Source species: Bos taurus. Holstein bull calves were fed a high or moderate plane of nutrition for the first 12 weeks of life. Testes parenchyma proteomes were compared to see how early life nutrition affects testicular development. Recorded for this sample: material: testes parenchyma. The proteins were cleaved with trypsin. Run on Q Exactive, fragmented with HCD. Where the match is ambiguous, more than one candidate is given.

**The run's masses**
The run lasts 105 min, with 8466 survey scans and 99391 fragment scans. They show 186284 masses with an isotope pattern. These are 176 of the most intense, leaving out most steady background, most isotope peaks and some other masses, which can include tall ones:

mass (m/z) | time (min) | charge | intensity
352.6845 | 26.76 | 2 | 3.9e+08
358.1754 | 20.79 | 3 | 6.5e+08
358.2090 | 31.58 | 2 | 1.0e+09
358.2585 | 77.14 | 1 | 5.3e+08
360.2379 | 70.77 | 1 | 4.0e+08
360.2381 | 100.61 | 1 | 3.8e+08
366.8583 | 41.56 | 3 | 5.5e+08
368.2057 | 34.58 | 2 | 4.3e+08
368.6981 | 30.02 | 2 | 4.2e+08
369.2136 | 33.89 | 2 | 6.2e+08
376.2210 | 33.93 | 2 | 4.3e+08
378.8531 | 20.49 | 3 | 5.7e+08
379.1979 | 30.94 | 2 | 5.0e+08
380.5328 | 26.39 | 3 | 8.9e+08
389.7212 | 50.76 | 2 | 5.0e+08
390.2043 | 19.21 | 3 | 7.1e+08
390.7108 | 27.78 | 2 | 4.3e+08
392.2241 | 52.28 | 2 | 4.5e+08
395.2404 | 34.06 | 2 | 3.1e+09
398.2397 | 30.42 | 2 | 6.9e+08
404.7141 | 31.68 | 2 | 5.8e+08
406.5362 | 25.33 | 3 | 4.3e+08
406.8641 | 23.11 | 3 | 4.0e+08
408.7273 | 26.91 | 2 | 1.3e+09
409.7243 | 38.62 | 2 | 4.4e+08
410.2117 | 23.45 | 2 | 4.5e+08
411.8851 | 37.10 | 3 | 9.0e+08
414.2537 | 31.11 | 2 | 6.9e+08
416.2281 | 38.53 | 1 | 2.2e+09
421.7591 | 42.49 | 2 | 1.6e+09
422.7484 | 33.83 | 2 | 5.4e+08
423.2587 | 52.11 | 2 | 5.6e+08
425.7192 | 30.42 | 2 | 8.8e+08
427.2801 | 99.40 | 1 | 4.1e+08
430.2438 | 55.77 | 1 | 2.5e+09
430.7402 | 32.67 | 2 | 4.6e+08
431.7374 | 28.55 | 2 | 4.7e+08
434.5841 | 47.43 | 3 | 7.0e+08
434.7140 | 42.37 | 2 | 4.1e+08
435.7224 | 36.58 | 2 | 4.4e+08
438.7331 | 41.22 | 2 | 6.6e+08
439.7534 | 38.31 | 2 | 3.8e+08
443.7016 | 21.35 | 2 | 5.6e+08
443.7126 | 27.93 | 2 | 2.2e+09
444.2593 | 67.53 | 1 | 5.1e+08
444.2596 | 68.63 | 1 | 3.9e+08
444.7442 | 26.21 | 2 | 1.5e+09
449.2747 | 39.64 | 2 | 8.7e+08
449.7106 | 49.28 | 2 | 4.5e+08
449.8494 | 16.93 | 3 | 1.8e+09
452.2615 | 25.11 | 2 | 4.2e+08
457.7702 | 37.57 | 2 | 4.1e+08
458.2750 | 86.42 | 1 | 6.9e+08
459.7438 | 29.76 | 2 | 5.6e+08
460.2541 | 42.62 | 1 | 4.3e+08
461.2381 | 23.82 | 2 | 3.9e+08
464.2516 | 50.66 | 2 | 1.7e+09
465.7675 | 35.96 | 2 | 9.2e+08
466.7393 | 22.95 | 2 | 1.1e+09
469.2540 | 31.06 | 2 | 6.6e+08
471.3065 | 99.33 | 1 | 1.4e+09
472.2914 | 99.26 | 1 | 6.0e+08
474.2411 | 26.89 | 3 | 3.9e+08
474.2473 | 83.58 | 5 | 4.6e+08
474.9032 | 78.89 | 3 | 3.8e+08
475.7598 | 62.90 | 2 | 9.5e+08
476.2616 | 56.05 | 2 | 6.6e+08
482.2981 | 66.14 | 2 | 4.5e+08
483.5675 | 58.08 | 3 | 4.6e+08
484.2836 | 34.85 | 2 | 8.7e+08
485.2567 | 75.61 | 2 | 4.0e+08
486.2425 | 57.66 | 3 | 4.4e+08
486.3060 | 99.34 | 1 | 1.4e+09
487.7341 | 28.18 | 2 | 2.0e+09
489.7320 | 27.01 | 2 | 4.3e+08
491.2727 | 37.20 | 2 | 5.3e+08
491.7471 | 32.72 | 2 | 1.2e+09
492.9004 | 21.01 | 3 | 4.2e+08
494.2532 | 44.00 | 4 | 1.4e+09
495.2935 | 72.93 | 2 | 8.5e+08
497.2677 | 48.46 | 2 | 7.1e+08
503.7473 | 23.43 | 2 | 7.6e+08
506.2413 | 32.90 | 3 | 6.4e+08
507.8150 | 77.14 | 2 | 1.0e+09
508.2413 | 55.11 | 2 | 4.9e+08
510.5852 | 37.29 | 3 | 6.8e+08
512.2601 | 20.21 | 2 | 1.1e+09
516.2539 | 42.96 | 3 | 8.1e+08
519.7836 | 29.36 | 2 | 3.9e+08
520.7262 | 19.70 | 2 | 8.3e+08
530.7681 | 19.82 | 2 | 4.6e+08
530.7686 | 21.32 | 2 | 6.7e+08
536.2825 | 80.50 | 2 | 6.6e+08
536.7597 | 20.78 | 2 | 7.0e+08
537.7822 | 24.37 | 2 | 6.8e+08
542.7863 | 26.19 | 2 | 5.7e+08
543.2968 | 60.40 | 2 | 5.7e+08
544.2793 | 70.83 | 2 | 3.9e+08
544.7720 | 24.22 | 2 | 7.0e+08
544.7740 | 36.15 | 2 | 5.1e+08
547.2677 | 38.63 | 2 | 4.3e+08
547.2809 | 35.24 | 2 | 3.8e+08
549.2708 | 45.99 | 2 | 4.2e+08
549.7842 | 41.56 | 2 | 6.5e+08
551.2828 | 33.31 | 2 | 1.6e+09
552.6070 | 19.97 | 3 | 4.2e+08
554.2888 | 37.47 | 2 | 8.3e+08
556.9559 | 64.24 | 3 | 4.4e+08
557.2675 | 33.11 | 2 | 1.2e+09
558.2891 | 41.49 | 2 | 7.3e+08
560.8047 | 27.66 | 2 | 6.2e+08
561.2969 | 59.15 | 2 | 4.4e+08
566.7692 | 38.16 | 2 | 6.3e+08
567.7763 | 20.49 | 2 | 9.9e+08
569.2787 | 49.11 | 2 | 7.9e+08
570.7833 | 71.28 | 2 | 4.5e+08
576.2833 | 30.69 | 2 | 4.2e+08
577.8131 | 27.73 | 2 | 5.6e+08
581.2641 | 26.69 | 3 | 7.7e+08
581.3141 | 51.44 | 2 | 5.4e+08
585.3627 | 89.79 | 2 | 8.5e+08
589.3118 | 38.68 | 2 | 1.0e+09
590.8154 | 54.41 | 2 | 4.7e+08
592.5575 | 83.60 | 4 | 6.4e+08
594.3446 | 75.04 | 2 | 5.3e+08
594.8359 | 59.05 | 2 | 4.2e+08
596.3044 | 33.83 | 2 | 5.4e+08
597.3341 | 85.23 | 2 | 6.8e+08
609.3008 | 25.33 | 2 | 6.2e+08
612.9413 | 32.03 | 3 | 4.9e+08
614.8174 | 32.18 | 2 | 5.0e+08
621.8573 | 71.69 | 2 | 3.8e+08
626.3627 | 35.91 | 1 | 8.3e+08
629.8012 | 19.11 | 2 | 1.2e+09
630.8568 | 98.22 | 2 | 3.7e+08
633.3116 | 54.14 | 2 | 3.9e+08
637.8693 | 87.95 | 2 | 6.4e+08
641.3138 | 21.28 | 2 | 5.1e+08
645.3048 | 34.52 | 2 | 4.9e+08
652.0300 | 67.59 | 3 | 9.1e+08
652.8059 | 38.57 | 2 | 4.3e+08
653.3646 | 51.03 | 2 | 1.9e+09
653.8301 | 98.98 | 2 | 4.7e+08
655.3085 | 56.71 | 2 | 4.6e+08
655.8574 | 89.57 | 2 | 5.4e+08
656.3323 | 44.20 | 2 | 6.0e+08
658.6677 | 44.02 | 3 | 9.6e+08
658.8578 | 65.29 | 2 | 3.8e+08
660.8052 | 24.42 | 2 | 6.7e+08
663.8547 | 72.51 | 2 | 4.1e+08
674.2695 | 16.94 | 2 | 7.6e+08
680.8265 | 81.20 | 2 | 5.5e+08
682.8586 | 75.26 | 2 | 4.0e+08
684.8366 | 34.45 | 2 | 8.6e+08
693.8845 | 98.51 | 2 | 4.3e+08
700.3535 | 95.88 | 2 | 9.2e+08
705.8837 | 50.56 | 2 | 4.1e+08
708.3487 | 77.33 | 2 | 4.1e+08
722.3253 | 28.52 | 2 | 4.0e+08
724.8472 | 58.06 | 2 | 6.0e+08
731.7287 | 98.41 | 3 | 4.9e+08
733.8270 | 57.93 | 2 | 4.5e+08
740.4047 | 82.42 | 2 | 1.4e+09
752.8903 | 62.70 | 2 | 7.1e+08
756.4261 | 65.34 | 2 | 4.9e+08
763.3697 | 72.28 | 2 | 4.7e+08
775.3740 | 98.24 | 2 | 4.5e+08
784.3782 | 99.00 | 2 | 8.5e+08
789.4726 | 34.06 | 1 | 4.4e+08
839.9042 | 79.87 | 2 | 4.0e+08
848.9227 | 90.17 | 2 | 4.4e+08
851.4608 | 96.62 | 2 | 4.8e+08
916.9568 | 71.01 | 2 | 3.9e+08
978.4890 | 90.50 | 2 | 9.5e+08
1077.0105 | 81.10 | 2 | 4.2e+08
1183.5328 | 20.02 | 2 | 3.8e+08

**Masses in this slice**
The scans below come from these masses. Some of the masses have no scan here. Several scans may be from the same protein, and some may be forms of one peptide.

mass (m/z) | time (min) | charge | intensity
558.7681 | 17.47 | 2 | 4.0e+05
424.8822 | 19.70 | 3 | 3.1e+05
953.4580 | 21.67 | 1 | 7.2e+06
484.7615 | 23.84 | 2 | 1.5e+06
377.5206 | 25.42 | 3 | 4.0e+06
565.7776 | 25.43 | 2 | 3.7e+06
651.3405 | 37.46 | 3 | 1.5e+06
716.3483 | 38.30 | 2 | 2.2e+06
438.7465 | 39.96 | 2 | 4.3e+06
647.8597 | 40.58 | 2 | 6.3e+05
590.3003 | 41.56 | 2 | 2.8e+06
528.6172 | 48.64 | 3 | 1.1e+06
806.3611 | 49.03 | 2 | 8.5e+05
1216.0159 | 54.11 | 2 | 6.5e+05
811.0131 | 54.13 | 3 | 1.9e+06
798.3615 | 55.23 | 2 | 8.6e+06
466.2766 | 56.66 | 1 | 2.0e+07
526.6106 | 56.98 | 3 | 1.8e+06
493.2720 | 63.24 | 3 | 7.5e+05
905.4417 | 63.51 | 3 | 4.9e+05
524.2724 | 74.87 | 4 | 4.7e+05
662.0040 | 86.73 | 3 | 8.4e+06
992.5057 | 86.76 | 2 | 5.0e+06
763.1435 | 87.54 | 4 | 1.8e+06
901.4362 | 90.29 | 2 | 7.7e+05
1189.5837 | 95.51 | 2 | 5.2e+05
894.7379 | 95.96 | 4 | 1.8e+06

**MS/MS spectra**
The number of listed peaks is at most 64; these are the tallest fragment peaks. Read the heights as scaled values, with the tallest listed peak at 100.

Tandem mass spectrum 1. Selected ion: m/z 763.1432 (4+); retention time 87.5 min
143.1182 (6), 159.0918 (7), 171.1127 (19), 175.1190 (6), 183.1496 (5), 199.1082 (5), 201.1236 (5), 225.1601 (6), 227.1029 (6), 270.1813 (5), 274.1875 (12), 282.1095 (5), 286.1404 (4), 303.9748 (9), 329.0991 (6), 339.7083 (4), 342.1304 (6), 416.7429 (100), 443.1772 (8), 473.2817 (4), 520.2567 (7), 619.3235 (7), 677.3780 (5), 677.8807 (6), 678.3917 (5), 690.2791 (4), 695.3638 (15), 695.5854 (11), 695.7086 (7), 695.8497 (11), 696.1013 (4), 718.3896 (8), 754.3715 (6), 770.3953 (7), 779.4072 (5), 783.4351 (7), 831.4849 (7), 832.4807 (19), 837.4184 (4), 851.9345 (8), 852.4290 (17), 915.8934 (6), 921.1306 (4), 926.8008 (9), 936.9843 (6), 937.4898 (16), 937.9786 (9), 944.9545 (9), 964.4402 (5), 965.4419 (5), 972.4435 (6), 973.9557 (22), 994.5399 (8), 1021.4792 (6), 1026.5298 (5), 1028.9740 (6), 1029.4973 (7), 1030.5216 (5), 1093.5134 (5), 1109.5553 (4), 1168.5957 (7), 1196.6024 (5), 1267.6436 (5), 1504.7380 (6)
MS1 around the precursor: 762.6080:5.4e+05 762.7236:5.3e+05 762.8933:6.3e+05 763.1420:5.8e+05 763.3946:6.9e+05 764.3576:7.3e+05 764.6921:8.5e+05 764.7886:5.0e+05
Match: VAVPEDTPVGAELLHVEASDADPGPHGLVR isolated at M+2, probability 60%
From: Protocadherin-16 (DCHS1, A0AAA9S2A5), if the peptide is right
Peak identities: a2 (143.1182), b2 (171.1127), y1 (175.1190), b3 (270.1813), y2 (274.1875), y6²⁺ (339.7083), int. PED (342.1304), y8²⁺ (416.7429), int. PEDT (443.1772), y23³⁺ (779.4072), y8 (832.4807), y27³⁺ (926.8008), y23²⁺ (1168.5957), y25-H2O²⁺ (1267.6436)

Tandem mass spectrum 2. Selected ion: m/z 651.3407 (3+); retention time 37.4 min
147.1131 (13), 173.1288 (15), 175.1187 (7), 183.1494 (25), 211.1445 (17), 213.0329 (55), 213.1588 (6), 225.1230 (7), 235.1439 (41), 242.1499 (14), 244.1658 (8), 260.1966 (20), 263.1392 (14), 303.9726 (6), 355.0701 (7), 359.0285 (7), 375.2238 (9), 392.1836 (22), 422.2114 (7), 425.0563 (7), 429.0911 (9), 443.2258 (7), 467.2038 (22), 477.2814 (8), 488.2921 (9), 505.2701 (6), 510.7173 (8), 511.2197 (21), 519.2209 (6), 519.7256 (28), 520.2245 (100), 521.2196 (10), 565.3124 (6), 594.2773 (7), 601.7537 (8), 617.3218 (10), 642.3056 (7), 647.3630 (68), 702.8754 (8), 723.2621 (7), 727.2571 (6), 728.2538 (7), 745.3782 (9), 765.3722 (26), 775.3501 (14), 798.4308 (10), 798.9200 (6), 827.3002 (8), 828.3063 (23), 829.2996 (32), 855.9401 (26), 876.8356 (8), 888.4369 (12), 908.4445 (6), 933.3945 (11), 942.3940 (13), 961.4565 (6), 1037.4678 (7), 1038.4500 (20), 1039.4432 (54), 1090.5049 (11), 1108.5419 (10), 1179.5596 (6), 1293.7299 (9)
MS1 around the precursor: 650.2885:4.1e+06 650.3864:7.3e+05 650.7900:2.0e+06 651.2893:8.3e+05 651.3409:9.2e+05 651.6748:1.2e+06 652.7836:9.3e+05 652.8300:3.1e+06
Match: LQDSSQPPETAAVVREPK, probability 90%
From: Nucleolar protein 1 (NOP2, F1N3G2)
Peak identities: y1 (147.1131), b2-NH3 (225.1230), b2 (242.1499), y2 (244.1658), y9-NH3²⁺ (477.2814), y12²⁺ (647.3630), y13-NH3²⁺ (702.8754), y15²⁺ (798.4308), y16²⁺ (855.9401), y12 (1293.7299)

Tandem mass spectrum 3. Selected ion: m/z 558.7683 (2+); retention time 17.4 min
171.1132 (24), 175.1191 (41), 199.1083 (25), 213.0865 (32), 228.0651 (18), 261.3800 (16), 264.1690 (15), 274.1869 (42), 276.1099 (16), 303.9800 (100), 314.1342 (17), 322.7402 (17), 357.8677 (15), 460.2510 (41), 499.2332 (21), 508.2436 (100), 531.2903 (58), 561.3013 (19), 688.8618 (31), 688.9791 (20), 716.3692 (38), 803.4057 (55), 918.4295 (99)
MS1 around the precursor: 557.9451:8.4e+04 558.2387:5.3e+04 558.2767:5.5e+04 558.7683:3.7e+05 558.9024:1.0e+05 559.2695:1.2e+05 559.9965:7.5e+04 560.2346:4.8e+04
Match: TPDSGQAGEVR, probability 75%
Peak identities: a2 (171.1132), y1 (175.1191), b2 (199.1083), int. PD (213.0865), y2 (274.1869), b3 (314.1342), y4 (460.2510), y10-H2O²⁺ (499.2332), y10²⁺ (508.2436), y5 (531.2903), y7 (716.3692), y8 (803.4057), y9 (918.4295)

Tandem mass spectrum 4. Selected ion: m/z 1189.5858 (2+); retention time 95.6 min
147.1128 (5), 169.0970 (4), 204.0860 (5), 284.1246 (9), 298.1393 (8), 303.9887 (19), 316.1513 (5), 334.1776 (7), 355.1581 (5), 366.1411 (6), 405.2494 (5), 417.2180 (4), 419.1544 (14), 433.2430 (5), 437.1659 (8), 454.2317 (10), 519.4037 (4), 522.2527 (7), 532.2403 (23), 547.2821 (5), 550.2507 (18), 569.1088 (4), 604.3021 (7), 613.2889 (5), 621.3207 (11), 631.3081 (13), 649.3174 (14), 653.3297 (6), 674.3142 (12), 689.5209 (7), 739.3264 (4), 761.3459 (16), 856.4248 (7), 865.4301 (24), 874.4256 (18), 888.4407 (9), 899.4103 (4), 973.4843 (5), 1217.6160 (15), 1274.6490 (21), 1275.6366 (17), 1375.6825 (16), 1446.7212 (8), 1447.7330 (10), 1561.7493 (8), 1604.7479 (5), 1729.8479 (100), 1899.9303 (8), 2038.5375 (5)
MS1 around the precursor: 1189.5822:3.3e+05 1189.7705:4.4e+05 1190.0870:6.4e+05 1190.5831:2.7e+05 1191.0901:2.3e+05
Match: VSEYGLPADATGPFVLSGYSGYK, probability 99%
From: WD repeat-containing protein 91 (WDR91, Q2HJE1)
Peak identities: y1 (147.1128), b2-H2O (169.0970), int. PAD (284.1246), b3-H2O (298.1393), b3 (316.1513), int. YGL (334.1776), int. PADA (355.1581), int. SEYG (437.1659), y4 (454.2317), a6 (621.3207), b6-H2O (631.3081), b6 (649.3174), y6 (674.3142), y7 (761.3459), y8-H2O (856.4248), y17²⁺ (865.4301), y8 (874.4256), y9 (973.4843), y11 (1217.6160), y12 (1274.6490), y13 (1375.6825), y14 (1446.7212), y14 isotope (1447.7330), y15 (1561.7493), y17 (1729.8479), y19 (1899.9303)

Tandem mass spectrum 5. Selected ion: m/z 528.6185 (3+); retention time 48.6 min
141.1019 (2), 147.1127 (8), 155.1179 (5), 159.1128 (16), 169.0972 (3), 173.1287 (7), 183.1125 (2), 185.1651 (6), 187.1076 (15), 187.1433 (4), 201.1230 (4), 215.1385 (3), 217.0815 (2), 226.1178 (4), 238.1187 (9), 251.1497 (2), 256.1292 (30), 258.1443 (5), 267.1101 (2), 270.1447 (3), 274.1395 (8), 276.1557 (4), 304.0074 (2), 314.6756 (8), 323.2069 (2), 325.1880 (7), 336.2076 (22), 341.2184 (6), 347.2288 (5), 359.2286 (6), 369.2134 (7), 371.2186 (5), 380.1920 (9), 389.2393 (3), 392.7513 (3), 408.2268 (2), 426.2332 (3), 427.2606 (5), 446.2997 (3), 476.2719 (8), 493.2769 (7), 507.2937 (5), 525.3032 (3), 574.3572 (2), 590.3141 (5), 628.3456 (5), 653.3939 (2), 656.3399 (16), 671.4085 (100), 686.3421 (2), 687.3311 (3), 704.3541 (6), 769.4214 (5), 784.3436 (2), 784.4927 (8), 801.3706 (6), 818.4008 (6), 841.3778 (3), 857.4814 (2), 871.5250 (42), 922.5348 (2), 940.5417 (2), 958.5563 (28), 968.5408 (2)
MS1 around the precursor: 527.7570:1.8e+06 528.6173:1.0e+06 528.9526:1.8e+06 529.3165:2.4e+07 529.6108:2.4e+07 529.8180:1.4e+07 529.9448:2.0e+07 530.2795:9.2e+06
Match: VITTDALQNLHSGSK, probability 60%
From: Membrane-associated guanylate kinase, WW and PDZ domain-containing protein 1 (MAGI1, A0A3Q1LY14), if the peptide is right
Peak identities: y1 (147.1127), a2 (185.1651), y3-NH3 (274.1395), y6²⁺ (314.6756), y6 (628.3456), y13²⁺ (686.3421)
Another precursor seems to contribute: LEHLYLNNNSIEK [z=3] - y2 (276.1557), b3 (380.1920), y3 (389.2393), y4 (476.2719), b4 (493.2769), y5 (590.3141), b5 (656.3399), y6 (704.3541), b6 (769.4214), y7 (818.4008)

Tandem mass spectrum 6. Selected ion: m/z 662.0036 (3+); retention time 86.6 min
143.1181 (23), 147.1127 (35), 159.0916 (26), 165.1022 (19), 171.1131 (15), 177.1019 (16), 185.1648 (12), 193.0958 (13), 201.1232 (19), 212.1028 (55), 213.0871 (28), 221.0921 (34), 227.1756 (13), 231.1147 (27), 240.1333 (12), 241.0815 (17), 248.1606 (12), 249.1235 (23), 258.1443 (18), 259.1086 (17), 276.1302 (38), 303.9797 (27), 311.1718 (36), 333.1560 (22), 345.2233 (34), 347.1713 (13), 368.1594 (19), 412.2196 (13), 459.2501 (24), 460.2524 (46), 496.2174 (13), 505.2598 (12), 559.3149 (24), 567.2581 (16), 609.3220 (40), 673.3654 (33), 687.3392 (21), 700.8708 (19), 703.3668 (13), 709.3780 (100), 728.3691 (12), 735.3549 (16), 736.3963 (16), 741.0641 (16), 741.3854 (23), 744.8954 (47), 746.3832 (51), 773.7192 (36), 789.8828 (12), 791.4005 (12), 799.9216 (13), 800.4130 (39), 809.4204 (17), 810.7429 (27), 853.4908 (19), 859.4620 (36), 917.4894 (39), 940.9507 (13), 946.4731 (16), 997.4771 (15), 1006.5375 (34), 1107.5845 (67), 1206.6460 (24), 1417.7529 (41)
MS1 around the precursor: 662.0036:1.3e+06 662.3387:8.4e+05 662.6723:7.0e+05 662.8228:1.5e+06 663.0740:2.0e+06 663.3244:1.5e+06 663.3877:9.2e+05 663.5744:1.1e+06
Match: YGFQAPNVTFIHGYIEK, probability 99%
From: Arsenite methyltransferase (AS3MT, Q58DQ0)
Peak identities: y1 (147.1127), a2 (193.0958), int. VT (201.1232), int. PN (212.1028), b2 (221.0921), int. TF-H2O (231.1147), int. TF (249.1235), y2-H2O (258.1443), int. PNV (311.1718), int. GFQ (333.1560), int. FQA (347.1713), b3 (368.1594), int. PNVT (412.2196), b4 (496.2174), b5 (567.2581), y5 (609.3220), y12-NH3²⁺ (700.8708), y12²⁺ (709.3780), y6-H2O (728.3691), y13²⁺ (744.8954), y6 (746.3832), b14-NH3²⁺ (789.8828), y14-H2O²⁺ (799.9216), y14-NH3²⁺ (800.4130), y7 (859.4620), y8 (1006.5375), y9 (1107.5845), y10 (1206.6460), y12 (1417.7529)

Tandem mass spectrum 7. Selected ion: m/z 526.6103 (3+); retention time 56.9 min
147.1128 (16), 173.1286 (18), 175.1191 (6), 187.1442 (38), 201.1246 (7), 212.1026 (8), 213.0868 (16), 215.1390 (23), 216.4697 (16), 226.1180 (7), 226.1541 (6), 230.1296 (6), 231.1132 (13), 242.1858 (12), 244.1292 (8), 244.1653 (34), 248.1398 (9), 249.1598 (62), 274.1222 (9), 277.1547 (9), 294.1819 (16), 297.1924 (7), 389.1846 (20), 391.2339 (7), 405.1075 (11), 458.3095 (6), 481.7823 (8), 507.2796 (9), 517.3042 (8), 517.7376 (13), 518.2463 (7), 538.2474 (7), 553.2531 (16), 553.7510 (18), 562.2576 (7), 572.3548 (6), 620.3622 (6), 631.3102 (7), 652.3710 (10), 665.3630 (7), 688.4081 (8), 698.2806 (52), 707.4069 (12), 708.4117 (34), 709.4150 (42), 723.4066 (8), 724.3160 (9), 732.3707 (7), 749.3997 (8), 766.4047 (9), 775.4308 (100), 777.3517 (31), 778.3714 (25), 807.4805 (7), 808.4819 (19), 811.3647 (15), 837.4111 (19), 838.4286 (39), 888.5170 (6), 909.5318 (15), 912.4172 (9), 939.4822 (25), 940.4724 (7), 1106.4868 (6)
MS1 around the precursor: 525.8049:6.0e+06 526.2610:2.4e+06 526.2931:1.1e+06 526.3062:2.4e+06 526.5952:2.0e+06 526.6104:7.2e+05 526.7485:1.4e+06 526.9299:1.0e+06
Match: QHAAVLEEEVLDPK, probability 90%
From: 3'-phosphoadenosine 5'-phosphosulfate synthase 2 (PAPSS2, A0AAA9SQ55)
Peak identities: y1 (147.1128), y2-H2O (226.1541), y2 (244.1653), b6 (620.3622), b7-NH3 (732.3707), b7 (749.3997), y8-H2O (940.4724)

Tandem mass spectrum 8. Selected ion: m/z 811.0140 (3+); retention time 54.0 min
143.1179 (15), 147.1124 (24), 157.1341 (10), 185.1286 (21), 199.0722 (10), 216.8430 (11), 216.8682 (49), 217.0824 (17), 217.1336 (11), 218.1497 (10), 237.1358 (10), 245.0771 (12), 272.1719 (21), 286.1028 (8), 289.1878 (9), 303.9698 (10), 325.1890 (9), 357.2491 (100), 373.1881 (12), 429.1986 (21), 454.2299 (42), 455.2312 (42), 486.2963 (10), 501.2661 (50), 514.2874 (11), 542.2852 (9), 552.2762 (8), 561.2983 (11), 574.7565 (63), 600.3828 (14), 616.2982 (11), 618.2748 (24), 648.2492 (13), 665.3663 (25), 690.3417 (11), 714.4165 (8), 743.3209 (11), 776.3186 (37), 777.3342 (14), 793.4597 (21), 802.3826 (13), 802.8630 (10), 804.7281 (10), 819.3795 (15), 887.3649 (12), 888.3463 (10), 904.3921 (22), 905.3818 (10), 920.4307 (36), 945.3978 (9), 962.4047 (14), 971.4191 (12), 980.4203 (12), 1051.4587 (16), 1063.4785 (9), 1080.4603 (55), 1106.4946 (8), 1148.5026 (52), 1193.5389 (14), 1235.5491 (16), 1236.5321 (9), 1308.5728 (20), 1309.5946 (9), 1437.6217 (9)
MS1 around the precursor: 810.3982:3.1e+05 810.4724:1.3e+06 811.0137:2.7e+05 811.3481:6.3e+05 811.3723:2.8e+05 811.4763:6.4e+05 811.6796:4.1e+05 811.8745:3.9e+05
Match: GISC[Carbamidomethyl]M[Oxidation]NTTVSESPFQC[Carbamidomethyl]DPDAAK, probability 99%
From: Inorganic pyrophosphatase (PPA1, P37980)
Peak identities: a2 (143.1179), y1 (147.1124), y2 (218.1497), y3 (289.1878), int. PFQ (373.1881), y5 (501.2661), y10²⁺ (574.7565), y6 (616.2982), y11²⁺ (618.2748), int. PFQC[Carbamidomethyl]D (648.2492), y7 (776.3186), y8-NH3 (887.3649), y8 (904.3921), b9-H2O (962.4047), b9 (980.4203), y9 (1051.4587), y10 (1148.5026), y11 (1235.5491)
Another precursor seems to contribute: LAEDLC[Carbamidomethyl]TEESDLAR [z=2] - b2 (185.1286), b4 (429.1986), b5 (542.2852), y5 (561.2983), y6 (690.3417), y8 (920.4307), y9 (1080.4603), y11 (1308.5728), y12 (1437.6217)

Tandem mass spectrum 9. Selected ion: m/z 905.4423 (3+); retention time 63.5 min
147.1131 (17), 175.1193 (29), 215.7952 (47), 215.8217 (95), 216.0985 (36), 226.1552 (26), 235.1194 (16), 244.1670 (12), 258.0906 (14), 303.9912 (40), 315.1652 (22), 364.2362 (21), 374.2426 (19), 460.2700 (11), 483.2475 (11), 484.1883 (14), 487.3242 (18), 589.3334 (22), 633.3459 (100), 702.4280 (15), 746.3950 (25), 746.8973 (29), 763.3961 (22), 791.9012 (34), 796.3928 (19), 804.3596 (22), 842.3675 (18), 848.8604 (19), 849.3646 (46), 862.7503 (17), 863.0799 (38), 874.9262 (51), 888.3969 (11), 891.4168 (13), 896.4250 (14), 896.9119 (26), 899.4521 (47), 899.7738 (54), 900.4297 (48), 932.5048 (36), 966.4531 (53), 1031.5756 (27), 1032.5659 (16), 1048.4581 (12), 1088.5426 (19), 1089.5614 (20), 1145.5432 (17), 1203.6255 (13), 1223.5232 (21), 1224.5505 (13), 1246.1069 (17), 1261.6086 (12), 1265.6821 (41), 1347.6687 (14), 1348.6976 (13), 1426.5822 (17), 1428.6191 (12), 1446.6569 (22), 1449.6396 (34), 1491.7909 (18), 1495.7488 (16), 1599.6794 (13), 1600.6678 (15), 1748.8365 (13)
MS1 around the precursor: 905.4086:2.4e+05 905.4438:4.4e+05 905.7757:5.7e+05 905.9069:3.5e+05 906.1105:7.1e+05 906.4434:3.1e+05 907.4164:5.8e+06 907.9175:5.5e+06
Match: KPEAGGPEAEPC[Carbamidomethyl]PEPHVEALETLTR, probability 90%
From: WD repeat-containing protein 91 (WDR91, Q2HJE1)
Peak identities: y1 (175.1193), b2 (226.1552), int. EPC[Carbamidomethyl]P (484.1883), y11²⁺ (633.3459), y13²⁺ (746.3950), y13²⁺ isotope (746.8973), b16²⁺ (842.3675), y15²⁺ (874.9262), p-NH3³⁺ (899.7738), y8 (932.5048), b10 (966.4531), y9 (1031.5756), b12 (1223.5232), b24-H2O²⁺ (1261.6086), y11 (1265.6821), b14 (1449.6396), y13 (1491.7909)

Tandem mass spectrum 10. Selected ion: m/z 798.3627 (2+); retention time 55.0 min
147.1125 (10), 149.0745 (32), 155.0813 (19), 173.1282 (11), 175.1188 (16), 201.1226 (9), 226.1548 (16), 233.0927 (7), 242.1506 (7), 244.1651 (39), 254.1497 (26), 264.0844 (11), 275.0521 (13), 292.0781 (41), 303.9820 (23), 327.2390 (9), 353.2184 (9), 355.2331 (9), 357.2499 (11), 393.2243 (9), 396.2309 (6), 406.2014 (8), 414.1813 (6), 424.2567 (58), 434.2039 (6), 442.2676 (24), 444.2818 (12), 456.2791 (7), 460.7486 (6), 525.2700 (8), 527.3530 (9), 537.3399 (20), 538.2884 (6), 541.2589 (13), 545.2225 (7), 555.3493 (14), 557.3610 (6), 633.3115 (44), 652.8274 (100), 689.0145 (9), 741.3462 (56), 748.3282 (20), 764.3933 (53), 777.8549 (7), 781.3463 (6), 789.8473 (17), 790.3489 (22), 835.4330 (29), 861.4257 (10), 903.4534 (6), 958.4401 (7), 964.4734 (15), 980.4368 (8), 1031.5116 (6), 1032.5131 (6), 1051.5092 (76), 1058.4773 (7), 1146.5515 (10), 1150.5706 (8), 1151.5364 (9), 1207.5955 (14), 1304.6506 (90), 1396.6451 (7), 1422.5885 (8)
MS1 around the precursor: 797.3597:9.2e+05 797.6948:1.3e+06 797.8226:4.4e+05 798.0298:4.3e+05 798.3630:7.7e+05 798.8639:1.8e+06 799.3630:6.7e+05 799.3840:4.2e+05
Match: MC[Carbamidomethyl]PGVSEAPELYSR, probability 99%
From: Mas-related G-protein coupled receptor member F (MRGPRF, Q17QL0)
Peak identities: int. PG (155.0813), y1 (175.1188), int. PGV (254.1497), a2 (264.0844), b2 (292.0781), int. C[Carbamidomethyl]PGV (414.1813), int. PGVSEA (541.2589), b5 (545.2225), y12²⁺ (652.8274), y6 (764.3933), p-NH3²⁺ (789.8473), p-NH3²⁺ isotope (790.3489), y7 (835.4330), y8 (964.4734), y9 (1051.5092), y10 (1150.5706), y11 (1207.5955), y12 (1304.6506)

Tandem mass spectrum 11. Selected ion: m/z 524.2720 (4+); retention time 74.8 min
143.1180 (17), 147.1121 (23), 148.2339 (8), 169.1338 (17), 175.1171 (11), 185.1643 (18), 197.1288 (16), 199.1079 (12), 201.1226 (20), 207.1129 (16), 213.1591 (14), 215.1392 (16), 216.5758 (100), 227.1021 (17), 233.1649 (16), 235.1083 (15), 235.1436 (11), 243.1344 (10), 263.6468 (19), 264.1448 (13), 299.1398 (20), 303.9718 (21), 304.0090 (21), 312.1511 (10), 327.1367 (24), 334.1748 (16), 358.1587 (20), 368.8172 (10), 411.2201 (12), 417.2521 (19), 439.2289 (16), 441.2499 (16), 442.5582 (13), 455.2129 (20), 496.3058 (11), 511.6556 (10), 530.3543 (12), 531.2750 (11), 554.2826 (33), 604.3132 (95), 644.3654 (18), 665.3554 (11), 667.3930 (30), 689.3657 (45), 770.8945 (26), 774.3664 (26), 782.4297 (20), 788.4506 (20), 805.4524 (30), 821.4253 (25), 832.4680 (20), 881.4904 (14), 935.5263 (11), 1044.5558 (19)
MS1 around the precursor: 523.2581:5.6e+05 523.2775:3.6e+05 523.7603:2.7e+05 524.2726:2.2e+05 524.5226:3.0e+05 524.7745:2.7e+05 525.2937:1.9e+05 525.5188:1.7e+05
Match: IEDPVYGIYYVDHINRK, probability 99%
From: Membrane-associated guanylate kinase, WW and PDZ domain-containing protein 1 (MAGI1, A0A3Q1LY14)
Peak identities: y1 (147.1121), a2 (215.1392), b2 (243.1344), int. YGI (334.1748), b3 (358.1587), y3 (417.2521), y7²⁺ (441.2499), b4 (455.2129), b5 (554.2826), y9²⁺ (604.3132), y5 (667.3930), y11²⁺ (689.3657), y12²⁺ (770.8945), b7 (774.3664), y6 (782.4297), y7 (881.4904), y8 (1044.5558)

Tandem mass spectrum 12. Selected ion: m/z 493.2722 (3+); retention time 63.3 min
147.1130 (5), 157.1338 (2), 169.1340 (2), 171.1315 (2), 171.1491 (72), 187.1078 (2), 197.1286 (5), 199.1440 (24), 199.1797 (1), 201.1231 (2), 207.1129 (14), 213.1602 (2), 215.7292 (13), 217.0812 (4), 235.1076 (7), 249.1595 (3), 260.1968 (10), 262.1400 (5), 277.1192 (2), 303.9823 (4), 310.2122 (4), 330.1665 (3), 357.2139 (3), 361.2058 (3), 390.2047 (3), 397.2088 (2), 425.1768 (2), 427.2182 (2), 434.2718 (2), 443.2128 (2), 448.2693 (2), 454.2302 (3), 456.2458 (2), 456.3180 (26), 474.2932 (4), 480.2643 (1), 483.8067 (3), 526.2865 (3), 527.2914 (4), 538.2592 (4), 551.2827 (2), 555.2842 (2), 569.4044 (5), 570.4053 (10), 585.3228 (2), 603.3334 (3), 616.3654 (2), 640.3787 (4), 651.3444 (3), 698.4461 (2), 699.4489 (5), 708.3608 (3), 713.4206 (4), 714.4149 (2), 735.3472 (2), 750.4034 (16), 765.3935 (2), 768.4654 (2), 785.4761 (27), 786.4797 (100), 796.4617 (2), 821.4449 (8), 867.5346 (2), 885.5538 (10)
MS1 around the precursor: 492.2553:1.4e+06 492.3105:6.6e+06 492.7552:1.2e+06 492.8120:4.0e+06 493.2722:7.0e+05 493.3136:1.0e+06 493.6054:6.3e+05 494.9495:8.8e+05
Match: GTHELINPGIADLK, probability 90%
From: G protein subunit beta 1 like (GNB1L, A0AAA9TK64)
Peak identities: y1 (147.1130), y2 (260.1968), y7²⁺ (357.2139), b4 (425.1768), b5 (538.2592), y6 (616.3654), b6 (651.3444), y7 (713.4206), b7 (765.3935)

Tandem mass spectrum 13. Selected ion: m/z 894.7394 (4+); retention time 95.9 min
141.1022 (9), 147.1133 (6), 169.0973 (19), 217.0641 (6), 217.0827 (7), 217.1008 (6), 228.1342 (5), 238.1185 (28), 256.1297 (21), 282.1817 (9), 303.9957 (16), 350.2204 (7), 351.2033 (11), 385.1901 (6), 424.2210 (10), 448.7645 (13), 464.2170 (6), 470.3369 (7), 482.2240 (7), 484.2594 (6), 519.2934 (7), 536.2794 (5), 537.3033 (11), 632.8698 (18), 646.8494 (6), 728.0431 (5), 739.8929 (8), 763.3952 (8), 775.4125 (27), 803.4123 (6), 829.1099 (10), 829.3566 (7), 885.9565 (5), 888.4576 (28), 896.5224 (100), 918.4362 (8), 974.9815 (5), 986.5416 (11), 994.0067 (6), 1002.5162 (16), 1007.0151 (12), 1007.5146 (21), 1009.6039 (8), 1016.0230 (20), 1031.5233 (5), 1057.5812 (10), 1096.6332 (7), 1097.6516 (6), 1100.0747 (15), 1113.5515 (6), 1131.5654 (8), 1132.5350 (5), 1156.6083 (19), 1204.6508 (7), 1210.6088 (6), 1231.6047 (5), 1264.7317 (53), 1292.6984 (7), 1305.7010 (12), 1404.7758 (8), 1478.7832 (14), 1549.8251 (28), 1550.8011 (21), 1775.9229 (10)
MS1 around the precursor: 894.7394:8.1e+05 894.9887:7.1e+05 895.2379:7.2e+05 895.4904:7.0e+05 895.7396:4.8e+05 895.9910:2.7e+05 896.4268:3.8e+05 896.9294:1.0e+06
Match: LVHTLDDRTQLWAPEPGTPALPASLPSQNPILK, probability 90%
From: Serrate RNA effector molecule homolog (SRRT, A4IFB1)
Peak identities: int. AP-CO (141.1022), y1 (147.1133), int. AP (169.0973), int. PGT-H2O (238.1185), int. PGT (256.1297), int. PAL (282.1817), b3 (350.2204), int. PGTPA (424.2210), y8²⁺ (448.7645), y4 (470.3369), int. PEPGT (482.2240), int. PGTPAL (537.3033), y12²⁺ (632.8698), b11²⁺ (646.8494), b12²⁺ (739.8929), b13²⁺ (775.4125), b15²⁺ (888.4576), y8 (896.5224), b18-H2O²⁺ (1007.0151), b18-NH3²⁺ (1007.5146), y9 (1009.6039), b18²⁺ (1016.0230), y10 (1096.6332), b20²⁺ (1100.0747), b21²⁺ (1156.6083), y12 (1264.7317), b11 (1292.6984), b12 (1478.7832), b13 (1549.8251), b15 (1775.9229)

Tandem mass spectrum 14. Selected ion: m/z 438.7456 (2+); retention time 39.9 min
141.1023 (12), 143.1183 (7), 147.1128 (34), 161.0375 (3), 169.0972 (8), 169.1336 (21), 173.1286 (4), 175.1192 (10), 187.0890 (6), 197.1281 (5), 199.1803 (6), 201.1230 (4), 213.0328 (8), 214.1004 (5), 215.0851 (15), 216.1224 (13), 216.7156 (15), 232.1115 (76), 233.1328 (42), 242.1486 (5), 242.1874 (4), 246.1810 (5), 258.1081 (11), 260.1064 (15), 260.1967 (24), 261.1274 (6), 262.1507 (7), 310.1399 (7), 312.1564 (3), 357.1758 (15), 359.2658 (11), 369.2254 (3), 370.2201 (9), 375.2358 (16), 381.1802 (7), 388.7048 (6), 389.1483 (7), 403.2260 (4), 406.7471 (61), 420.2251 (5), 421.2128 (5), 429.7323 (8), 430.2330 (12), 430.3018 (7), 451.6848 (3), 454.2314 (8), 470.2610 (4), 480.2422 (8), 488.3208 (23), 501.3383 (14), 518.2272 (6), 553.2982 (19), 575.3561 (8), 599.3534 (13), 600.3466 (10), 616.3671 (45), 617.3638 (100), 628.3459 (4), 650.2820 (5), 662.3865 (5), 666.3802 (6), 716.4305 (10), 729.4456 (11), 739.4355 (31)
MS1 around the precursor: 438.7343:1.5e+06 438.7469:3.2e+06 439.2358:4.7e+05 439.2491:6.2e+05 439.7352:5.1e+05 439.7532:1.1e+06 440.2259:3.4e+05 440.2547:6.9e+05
Match: M[Oxidation]LDAAVIK, probability 99%
From: Serrate RNA effector molecule homolog (SRRT, A4IFB1)
Peak identities: y1 (147.1128), b2-CH4SO (197.1281), a2 (233.1328), int. AAV (242.1486), y2-H2O (242.1874), int. DAA (258.1081), y2 (260.1967), b2 (261.1274), b3-CH4SO (312.1564), int. DAAV (357.1758), y3 (359.2658), p-CH4SO²⁺ (406.7471), p-NH3²⁺ (430.2330), y4 (430.3018), b5-CH4SO (454.2314), y5 (501.3383), b5 (518.2272), b6-CH4SO (553.2982), y6 (616.3671), b7-CH4SO (666.3802), y7 (729.4456)

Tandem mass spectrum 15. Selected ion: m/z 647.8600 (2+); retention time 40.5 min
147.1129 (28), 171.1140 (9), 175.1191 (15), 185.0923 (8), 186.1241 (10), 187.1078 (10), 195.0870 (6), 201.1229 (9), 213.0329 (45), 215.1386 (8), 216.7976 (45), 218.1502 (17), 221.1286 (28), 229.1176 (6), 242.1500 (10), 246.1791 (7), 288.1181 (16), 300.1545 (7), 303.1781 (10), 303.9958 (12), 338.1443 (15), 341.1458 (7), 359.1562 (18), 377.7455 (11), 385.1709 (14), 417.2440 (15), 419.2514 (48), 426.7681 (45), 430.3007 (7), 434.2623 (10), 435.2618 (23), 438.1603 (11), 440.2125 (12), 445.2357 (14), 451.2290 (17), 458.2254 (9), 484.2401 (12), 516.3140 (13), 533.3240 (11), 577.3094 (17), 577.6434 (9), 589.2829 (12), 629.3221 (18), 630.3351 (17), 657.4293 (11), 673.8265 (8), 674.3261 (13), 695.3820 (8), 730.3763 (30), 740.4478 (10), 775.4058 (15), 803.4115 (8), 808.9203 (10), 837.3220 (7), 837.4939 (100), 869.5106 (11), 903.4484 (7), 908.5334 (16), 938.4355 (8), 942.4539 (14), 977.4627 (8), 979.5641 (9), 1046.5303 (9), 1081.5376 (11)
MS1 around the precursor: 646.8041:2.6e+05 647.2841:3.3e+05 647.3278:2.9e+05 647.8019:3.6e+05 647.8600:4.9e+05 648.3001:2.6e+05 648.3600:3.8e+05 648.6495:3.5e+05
Match: VSEAAPPGQLVAR, probability 99%
From: Protocadherin-16 (DCHS1, A0AAA9S2A5)
Peak identities: y1 (175.1191), b2 (187.1078), int. SEA (288.1181), int. SEAA (359.1562), y8²⁺ (419.2514), b5-H2O (440.2125), b5 (458.2254), y7 (740.4478), y8 (837.4939), y9 (908.5334), y10 (979.5641)

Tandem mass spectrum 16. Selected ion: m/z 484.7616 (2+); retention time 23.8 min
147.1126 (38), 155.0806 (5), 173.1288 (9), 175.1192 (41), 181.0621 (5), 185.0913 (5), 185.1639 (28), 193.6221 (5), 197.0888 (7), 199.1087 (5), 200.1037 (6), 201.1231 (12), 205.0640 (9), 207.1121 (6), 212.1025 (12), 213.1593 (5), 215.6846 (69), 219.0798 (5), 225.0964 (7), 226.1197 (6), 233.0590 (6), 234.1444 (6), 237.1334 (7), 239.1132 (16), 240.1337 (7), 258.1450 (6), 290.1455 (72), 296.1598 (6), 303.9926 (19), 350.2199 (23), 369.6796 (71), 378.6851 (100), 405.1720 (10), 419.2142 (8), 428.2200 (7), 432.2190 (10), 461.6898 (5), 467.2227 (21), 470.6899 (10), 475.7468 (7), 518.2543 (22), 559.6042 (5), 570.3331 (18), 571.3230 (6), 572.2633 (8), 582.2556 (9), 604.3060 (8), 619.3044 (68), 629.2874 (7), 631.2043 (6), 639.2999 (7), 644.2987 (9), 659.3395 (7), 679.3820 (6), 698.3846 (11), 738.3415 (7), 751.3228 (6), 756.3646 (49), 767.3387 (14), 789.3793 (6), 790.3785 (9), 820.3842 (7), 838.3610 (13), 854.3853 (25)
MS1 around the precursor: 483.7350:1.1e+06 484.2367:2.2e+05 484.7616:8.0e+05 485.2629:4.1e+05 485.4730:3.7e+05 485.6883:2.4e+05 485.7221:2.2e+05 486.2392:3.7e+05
Match: LVHTLDDR, probability 99%
From: Serrate RNA effector molecule homolog (SRRT, A4IFB1)
Peak identities: y1 (175.1192), a2 (185.1639), b2 (213.1593), int. VH (237.1334), int. HT (239.1132), y2 (290.1455), b3 (350.2199), y6-H2O²⁺ (369.6796), y6²⁺ (378.6851), y3 (405.1720), y7-H2O²⁺ (419.2142), y7²⁺ (428.2200), int. HTLD (467.2227), y4 (518.2543), y5 (619.3044), b6 (679.3820), y6 (756.3646)

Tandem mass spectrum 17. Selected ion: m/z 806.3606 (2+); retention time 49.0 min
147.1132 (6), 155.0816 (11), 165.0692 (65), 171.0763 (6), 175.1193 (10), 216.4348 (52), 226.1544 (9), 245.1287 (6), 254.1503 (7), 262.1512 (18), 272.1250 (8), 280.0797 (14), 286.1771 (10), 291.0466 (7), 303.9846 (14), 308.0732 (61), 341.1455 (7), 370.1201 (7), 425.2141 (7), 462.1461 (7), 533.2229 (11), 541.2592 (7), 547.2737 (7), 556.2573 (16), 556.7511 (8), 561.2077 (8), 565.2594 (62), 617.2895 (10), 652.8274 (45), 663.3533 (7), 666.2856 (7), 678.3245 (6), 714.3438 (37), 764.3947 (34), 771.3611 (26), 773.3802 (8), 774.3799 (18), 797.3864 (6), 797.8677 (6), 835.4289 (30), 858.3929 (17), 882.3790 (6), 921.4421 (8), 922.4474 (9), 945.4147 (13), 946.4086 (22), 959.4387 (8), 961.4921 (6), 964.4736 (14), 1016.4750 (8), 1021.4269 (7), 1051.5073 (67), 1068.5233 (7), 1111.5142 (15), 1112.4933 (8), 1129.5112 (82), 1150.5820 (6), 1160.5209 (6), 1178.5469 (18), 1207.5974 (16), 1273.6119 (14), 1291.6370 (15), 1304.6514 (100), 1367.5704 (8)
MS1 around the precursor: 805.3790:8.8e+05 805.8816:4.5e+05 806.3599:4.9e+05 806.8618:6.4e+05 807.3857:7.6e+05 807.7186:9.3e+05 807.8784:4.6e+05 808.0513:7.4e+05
Relative to scan 10, the neutral mass is about 16.00 Da heavier. Shared peaks include that scan's y6, y7, y8, y9, y10, y11, y12 and y12²⁺. Moved by the same mass: scan 10's b2 to 308.0732.
Match: M[Oxidation]C[Carbamidomethyl]PGVSEAPELYSR, probability 99%
From: Mas-related G-protein coupled receptor member F (MRGPRF, Q17QL0)
Peak identities: y1 (175.1193), int. PGV (254.1503), y2 (262.1512), a2 (280.0797), b2 (308.0732), y3 (425.2141), b4 (462.1461), int. PGVSEA (541.2592), y12²⁺ (652.8274), y6 (764.3947), y7 (835.4289), y8 (964.4736), y9 (1051.5073), y10 (1150.5820), y11 (1207.5974), y12 (1304.6514)

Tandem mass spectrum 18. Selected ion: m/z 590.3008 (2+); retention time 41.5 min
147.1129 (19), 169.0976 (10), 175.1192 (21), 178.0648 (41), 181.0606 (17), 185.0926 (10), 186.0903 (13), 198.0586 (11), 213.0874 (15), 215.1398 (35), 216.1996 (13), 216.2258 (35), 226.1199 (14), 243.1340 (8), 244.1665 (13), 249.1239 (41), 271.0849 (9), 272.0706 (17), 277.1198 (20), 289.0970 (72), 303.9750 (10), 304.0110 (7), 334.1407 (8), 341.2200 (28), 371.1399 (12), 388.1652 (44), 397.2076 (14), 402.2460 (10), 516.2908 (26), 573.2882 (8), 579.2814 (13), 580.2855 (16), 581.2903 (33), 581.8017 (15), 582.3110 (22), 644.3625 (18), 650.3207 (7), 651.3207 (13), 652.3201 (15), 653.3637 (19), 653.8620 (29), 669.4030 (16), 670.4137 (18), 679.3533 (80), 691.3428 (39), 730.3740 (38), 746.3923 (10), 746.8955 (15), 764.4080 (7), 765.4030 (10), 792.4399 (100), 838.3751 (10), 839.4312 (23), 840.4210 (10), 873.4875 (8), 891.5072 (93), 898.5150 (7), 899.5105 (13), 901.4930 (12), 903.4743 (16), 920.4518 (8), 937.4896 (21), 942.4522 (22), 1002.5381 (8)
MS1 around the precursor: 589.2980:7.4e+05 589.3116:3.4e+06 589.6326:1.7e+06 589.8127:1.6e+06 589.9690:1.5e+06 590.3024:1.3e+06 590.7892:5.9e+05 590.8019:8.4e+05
Match: C[Carbamidomethyl]QVIYNGGIR, probability 99%
From: Arsenite methyltransferase (AS3MT, Q58DQ0)
Peak identities: y1 (175.1192), b2-H2O (271.0849), b2-NH3 (272.0706), b2 (289.0970), int. QVI (341.2200), b3-NH3 (371.1399), b3 (388.1652), y4 (402.2460), y5 (516.2908), p-H2O²⁺ (581.2903), y6 (679.3533), y7 (792.4399), y8 (891.5072), y9-NH3 (1002.5381)

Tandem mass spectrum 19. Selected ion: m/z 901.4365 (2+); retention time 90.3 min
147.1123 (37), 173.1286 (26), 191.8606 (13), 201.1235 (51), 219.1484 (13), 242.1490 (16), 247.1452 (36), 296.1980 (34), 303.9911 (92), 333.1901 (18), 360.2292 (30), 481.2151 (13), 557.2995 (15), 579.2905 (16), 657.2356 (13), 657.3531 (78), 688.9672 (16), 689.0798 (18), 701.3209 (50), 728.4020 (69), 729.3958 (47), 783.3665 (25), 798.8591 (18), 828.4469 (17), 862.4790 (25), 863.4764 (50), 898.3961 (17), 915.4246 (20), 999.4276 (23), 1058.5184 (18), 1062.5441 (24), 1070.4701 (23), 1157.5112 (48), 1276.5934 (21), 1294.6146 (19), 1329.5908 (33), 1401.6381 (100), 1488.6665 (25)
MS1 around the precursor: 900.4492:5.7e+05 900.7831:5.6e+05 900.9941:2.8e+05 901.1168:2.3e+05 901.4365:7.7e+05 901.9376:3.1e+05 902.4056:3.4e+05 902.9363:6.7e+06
Match: ISLSPFSATDSAYEWK, probability 99%
From: Endoribonuclease Dicer (DICER1, Q6TUI4)
Peak identities: y1 (147.1123), a2 (173.1286), b2 (201.1235), b3-H2O (296.1980), y2 (333.1901), y12²⁺ (701.3209), y6 (783.3665), y7 (898.3961), y9 (1070.4701), y10 (1157.5112), y12 (1401.6381), y13 (1488.6665)

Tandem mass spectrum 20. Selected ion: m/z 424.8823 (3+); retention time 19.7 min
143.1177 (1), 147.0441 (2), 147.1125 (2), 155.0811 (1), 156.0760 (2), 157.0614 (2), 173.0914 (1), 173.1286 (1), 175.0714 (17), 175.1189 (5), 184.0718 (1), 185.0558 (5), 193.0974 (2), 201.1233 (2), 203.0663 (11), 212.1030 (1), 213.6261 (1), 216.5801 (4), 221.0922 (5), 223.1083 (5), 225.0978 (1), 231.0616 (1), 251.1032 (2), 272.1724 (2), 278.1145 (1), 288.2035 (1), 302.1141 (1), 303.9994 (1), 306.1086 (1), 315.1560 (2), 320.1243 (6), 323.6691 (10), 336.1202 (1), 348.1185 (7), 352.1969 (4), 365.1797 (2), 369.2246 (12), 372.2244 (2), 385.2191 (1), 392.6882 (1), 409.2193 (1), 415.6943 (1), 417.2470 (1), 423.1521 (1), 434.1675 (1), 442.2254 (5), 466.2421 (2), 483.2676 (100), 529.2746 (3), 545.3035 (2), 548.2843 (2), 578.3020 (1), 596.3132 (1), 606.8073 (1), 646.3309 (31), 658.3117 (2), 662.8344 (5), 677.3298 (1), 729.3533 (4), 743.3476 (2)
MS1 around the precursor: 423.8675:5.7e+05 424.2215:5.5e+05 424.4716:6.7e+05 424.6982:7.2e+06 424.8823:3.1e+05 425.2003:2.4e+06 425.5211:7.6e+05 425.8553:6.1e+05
Match: RDLYEPTHGGK, probability 90%
From: 3'-phosphoadenosine 5'-phosphosulfate synthase 2 (PAPSS2, A0AAA9SQ55)
Peak identities: y1 (147.1125), b3 (385.2191), b4 (548.2843), y6-H2O (578.3020), y6 (596.3132), b5 (677.3298)

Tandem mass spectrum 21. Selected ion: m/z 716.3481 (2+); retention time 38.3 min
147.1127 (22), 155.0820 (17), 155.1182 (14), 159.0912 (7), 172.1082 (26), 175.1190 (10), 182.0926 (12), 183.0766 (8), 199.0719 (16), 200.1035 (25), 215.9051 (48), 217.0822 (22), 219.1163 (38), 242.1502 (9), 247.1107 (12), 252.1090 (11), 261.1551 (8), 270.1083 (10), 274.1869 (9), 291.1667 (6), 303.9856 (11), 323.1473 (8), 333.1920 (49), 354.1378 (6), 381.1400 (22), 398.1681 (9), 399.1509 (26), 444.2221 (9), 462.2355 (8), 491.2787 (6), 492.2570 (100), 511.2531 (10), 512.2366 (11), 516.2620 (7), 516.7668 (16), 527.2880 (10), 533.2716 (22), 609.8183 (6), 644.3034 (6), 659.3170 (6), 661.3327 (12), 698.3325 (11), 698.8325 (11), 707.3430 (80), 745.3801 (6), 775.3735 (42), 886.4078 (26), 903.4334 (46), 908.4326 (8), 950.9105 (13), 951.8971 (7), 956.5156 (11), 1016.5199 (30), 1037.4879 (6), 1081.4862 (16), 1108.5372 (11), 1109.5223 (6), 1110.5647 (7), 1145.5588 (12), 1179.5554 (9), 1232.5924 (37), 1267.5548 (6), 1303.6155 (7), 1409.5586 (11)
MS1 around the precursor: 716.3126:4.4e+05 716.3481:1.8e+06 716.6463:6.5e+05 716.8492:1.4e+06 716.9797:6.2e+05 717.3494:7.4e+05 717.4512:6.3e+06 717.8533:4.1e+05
Match: QASELQNQAEWK, probability 99%
From: WD repeat-containing protein 91 (WDR91, Q2HJE1)
Peak identities: y1 (147.1127), immonium W (159.0912), a2 (172.1082), b2-H2O (182.0926), b2-NH3 (183.0766), int. SE-H2O (199.0719), b2 (200.1035), int. SE (217.0822), int. LQ (242.1502), b3-NH3 (270.1083), y2 (333.1920), b4-H2O (398.1681), b4-NH3 (399.1509), y3-H2O (444.2221), y3 (462.2355), b5-H2O (511.2531), b5-NH3 (512.2366), y4 (533.2716), y5-NH3 (644.3034), y5 (661.3327), p-H2O²⁺ (707.3430), y6 (775.3735), y7-NH3 (886.4078), y7 (903.4334), y8 (1016.5199), b10-H2O (1081.4862), y9 (1145.5588), y10 (1232.5924)

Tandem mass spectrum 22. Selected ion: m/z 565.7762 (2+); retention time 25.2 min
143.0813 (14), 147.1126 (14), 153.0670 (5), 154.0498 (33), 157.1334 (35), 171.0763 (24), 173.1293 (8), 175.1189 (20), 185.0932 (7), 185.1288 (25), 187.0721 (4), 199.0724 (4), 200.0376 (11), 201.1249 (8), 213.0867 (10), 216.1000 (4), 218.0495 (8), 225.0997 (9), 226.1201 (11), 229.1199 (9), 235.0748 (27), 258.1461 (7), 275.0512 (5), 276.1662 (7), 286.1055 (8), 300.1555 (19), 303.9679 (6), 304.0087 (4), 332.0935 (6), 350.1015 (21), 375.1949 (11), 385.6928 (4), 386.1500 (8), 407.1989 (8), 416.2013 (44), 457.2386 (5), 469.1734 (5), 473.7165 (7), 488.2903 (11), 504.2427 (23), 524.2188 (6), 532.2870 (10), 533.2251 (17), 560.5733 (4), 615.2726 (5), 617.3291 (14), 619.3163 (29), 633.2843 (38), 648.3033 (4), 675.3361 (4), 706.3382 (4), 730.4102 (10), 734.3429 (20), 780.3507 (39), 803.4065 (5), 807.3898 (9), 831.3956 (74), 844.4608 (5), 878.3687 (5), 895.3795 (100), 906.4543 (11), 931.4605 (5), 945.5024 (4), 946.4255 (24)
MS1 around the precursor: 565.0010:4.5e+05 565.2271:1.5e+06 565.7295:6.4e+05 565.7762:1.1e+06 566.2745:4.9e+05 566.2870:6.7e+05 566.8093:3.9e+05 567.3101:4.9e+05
Match: ALDPDSGVNSR, probability 99%
From: Protocadherin-16 (DCHS1, A0AAA9S2A5)
Peak identities: a2 (157.1334), y1 (175.1189), b2 (185.1288), b3 (300.1555), y8-H2O²⁺ (407.1989), y8²⁺ (416.2013), y9²⁺ (473.7165), y5 (532.2870), y6 (619.3163), y7 (734.3429), y8 (831.3956), y9 (946.4255)
Another precursor seems to contribute: SM[Oxidation]DFEEAER [z=2] - b2 (235.0748), b3 (350.1015), y4 (504.2427), y5 (633.2843), y6 (780.3507), y7 (895.3795)

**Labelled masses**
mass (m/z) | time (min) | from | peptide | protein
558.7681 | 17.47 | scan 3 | TPDSGQAGEVR (uncertain) | -
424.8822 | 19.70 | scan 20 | RDLYEPTHGGK | PAPSS2
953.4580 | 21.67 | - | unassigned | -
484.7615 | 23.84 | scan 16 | LVHTLDDR | SRRT
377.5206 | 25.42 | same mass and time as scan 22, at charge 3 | ALDPDSGVNSR | DCHS1
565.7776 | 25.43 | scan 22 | ALDPDSGVNSR | DCHS1
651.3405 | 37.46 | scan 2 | LQDSSQPPETAAVVREPK | NOP2
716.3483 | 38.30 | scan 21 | QASELQNQAEWK | WDR91
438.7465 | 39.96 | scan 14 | M[Oxidation]LDAAVIK | SRRT
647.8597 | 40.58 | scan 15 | VSEAAPPGQLVAR | DCHS1
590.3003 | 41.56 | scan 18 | C[Carbamidomethyl]QVIYNGGIR | AS3MT
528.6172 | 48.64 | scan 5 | VITTDALQNLHSGSK (uncertain) | MAGI1, if the peptide is right
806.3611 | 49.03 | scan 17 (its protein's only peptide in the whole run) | M[Oxidation]C[Carbamidomethyl]PGVSEAPELYSR | MRGPRF (rests on one peptide)
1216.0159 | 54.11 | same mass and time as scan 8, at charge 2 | GISC[Carbamidomethyl]M[Oxidation]NTTVSESPFQC[Carbamidomethyl]DPDAAK | PPA1
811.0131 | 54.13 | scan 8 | GISC[Carbamidomethyl]M[Oxidation]NTTVSESPFQC[Carbamidomethyl]DPDAAK | PPA1
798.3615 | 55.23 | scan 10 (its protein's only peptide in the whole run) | MC[Carbamidomethyl]PGVSEAPELYSR | MRGPRF (rests on one peptide)
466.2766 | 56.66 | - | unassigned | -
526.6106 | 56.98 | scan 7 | QHAAVLEEEVLDPK | PAPSS2
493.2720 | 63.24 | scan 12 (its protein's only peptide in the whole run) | GTHELINPGIADLK | GNB1L (rests on one peptide)
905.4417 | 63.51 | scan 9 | KPEAGGPEAEPC[Carbamidomethyl]PEPHVEALETLTR | WDR91
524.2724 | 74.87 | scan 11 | IEDPVYGIYYVDHINRK | MAGI1
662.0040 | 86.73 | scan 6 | YGFQAPNVTFIHGYIEK | AS3MT
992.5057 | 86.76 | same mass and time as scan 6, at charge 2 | YGFQAPNVTFIHGYIEK | AS3MT
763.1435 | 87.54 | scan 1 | VAVPEDTPVGAELLHVEASDADPGPHGLVR isolated at M+2 (uncertain) | DCHS1, if the peptide is right
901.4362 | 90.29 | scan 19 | ISLSPFSATDSAYEWK | DICER1
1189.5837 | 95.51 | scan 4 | VSEYGLPADATGPFVLSGYSGYK | WDR91
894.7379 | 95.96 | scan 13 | LVHTLDDRTQLWAPEPGTPALPASLPSQNPILK | SRRT

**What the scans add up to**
- Scans 4, 9 and 21: 3 peptides of WD repeat-containing protein 91 (WDR91, Q2HJE1). These scans cover residues 115-126, 354-378 and 639-661 of its 746 residues.
- Scans 6 and 18: 2 peptides of Arsenite methyltransferase (AS3MT, Q58DQ0). These scans cover residues 122-138 and 271-280 of its 374 residues.
- Scans 7 and 20: 2 peptides of 3'-phosphoadenosine 5'-phosphosulfate synthase 2 (PAPSS2, A0AAA9SQ55). These scans cover residues 467-480 and 530-540 of its 621 residues.
- Scans 13, 14 and 16: 3 peptides of Serrate RNA effector molecule homolog (SRRT, A4IFB1). These scans cover residues 249-256 and 527-559 of its 876 residues.
- Scans 15 and 22: 2 peptides of Protocadherin-16 (DCHS1, A0AAA9S2A5). These scans cover residues 452-464 and 995-1005 of its 3375 residues. Scan 1 may belong here too.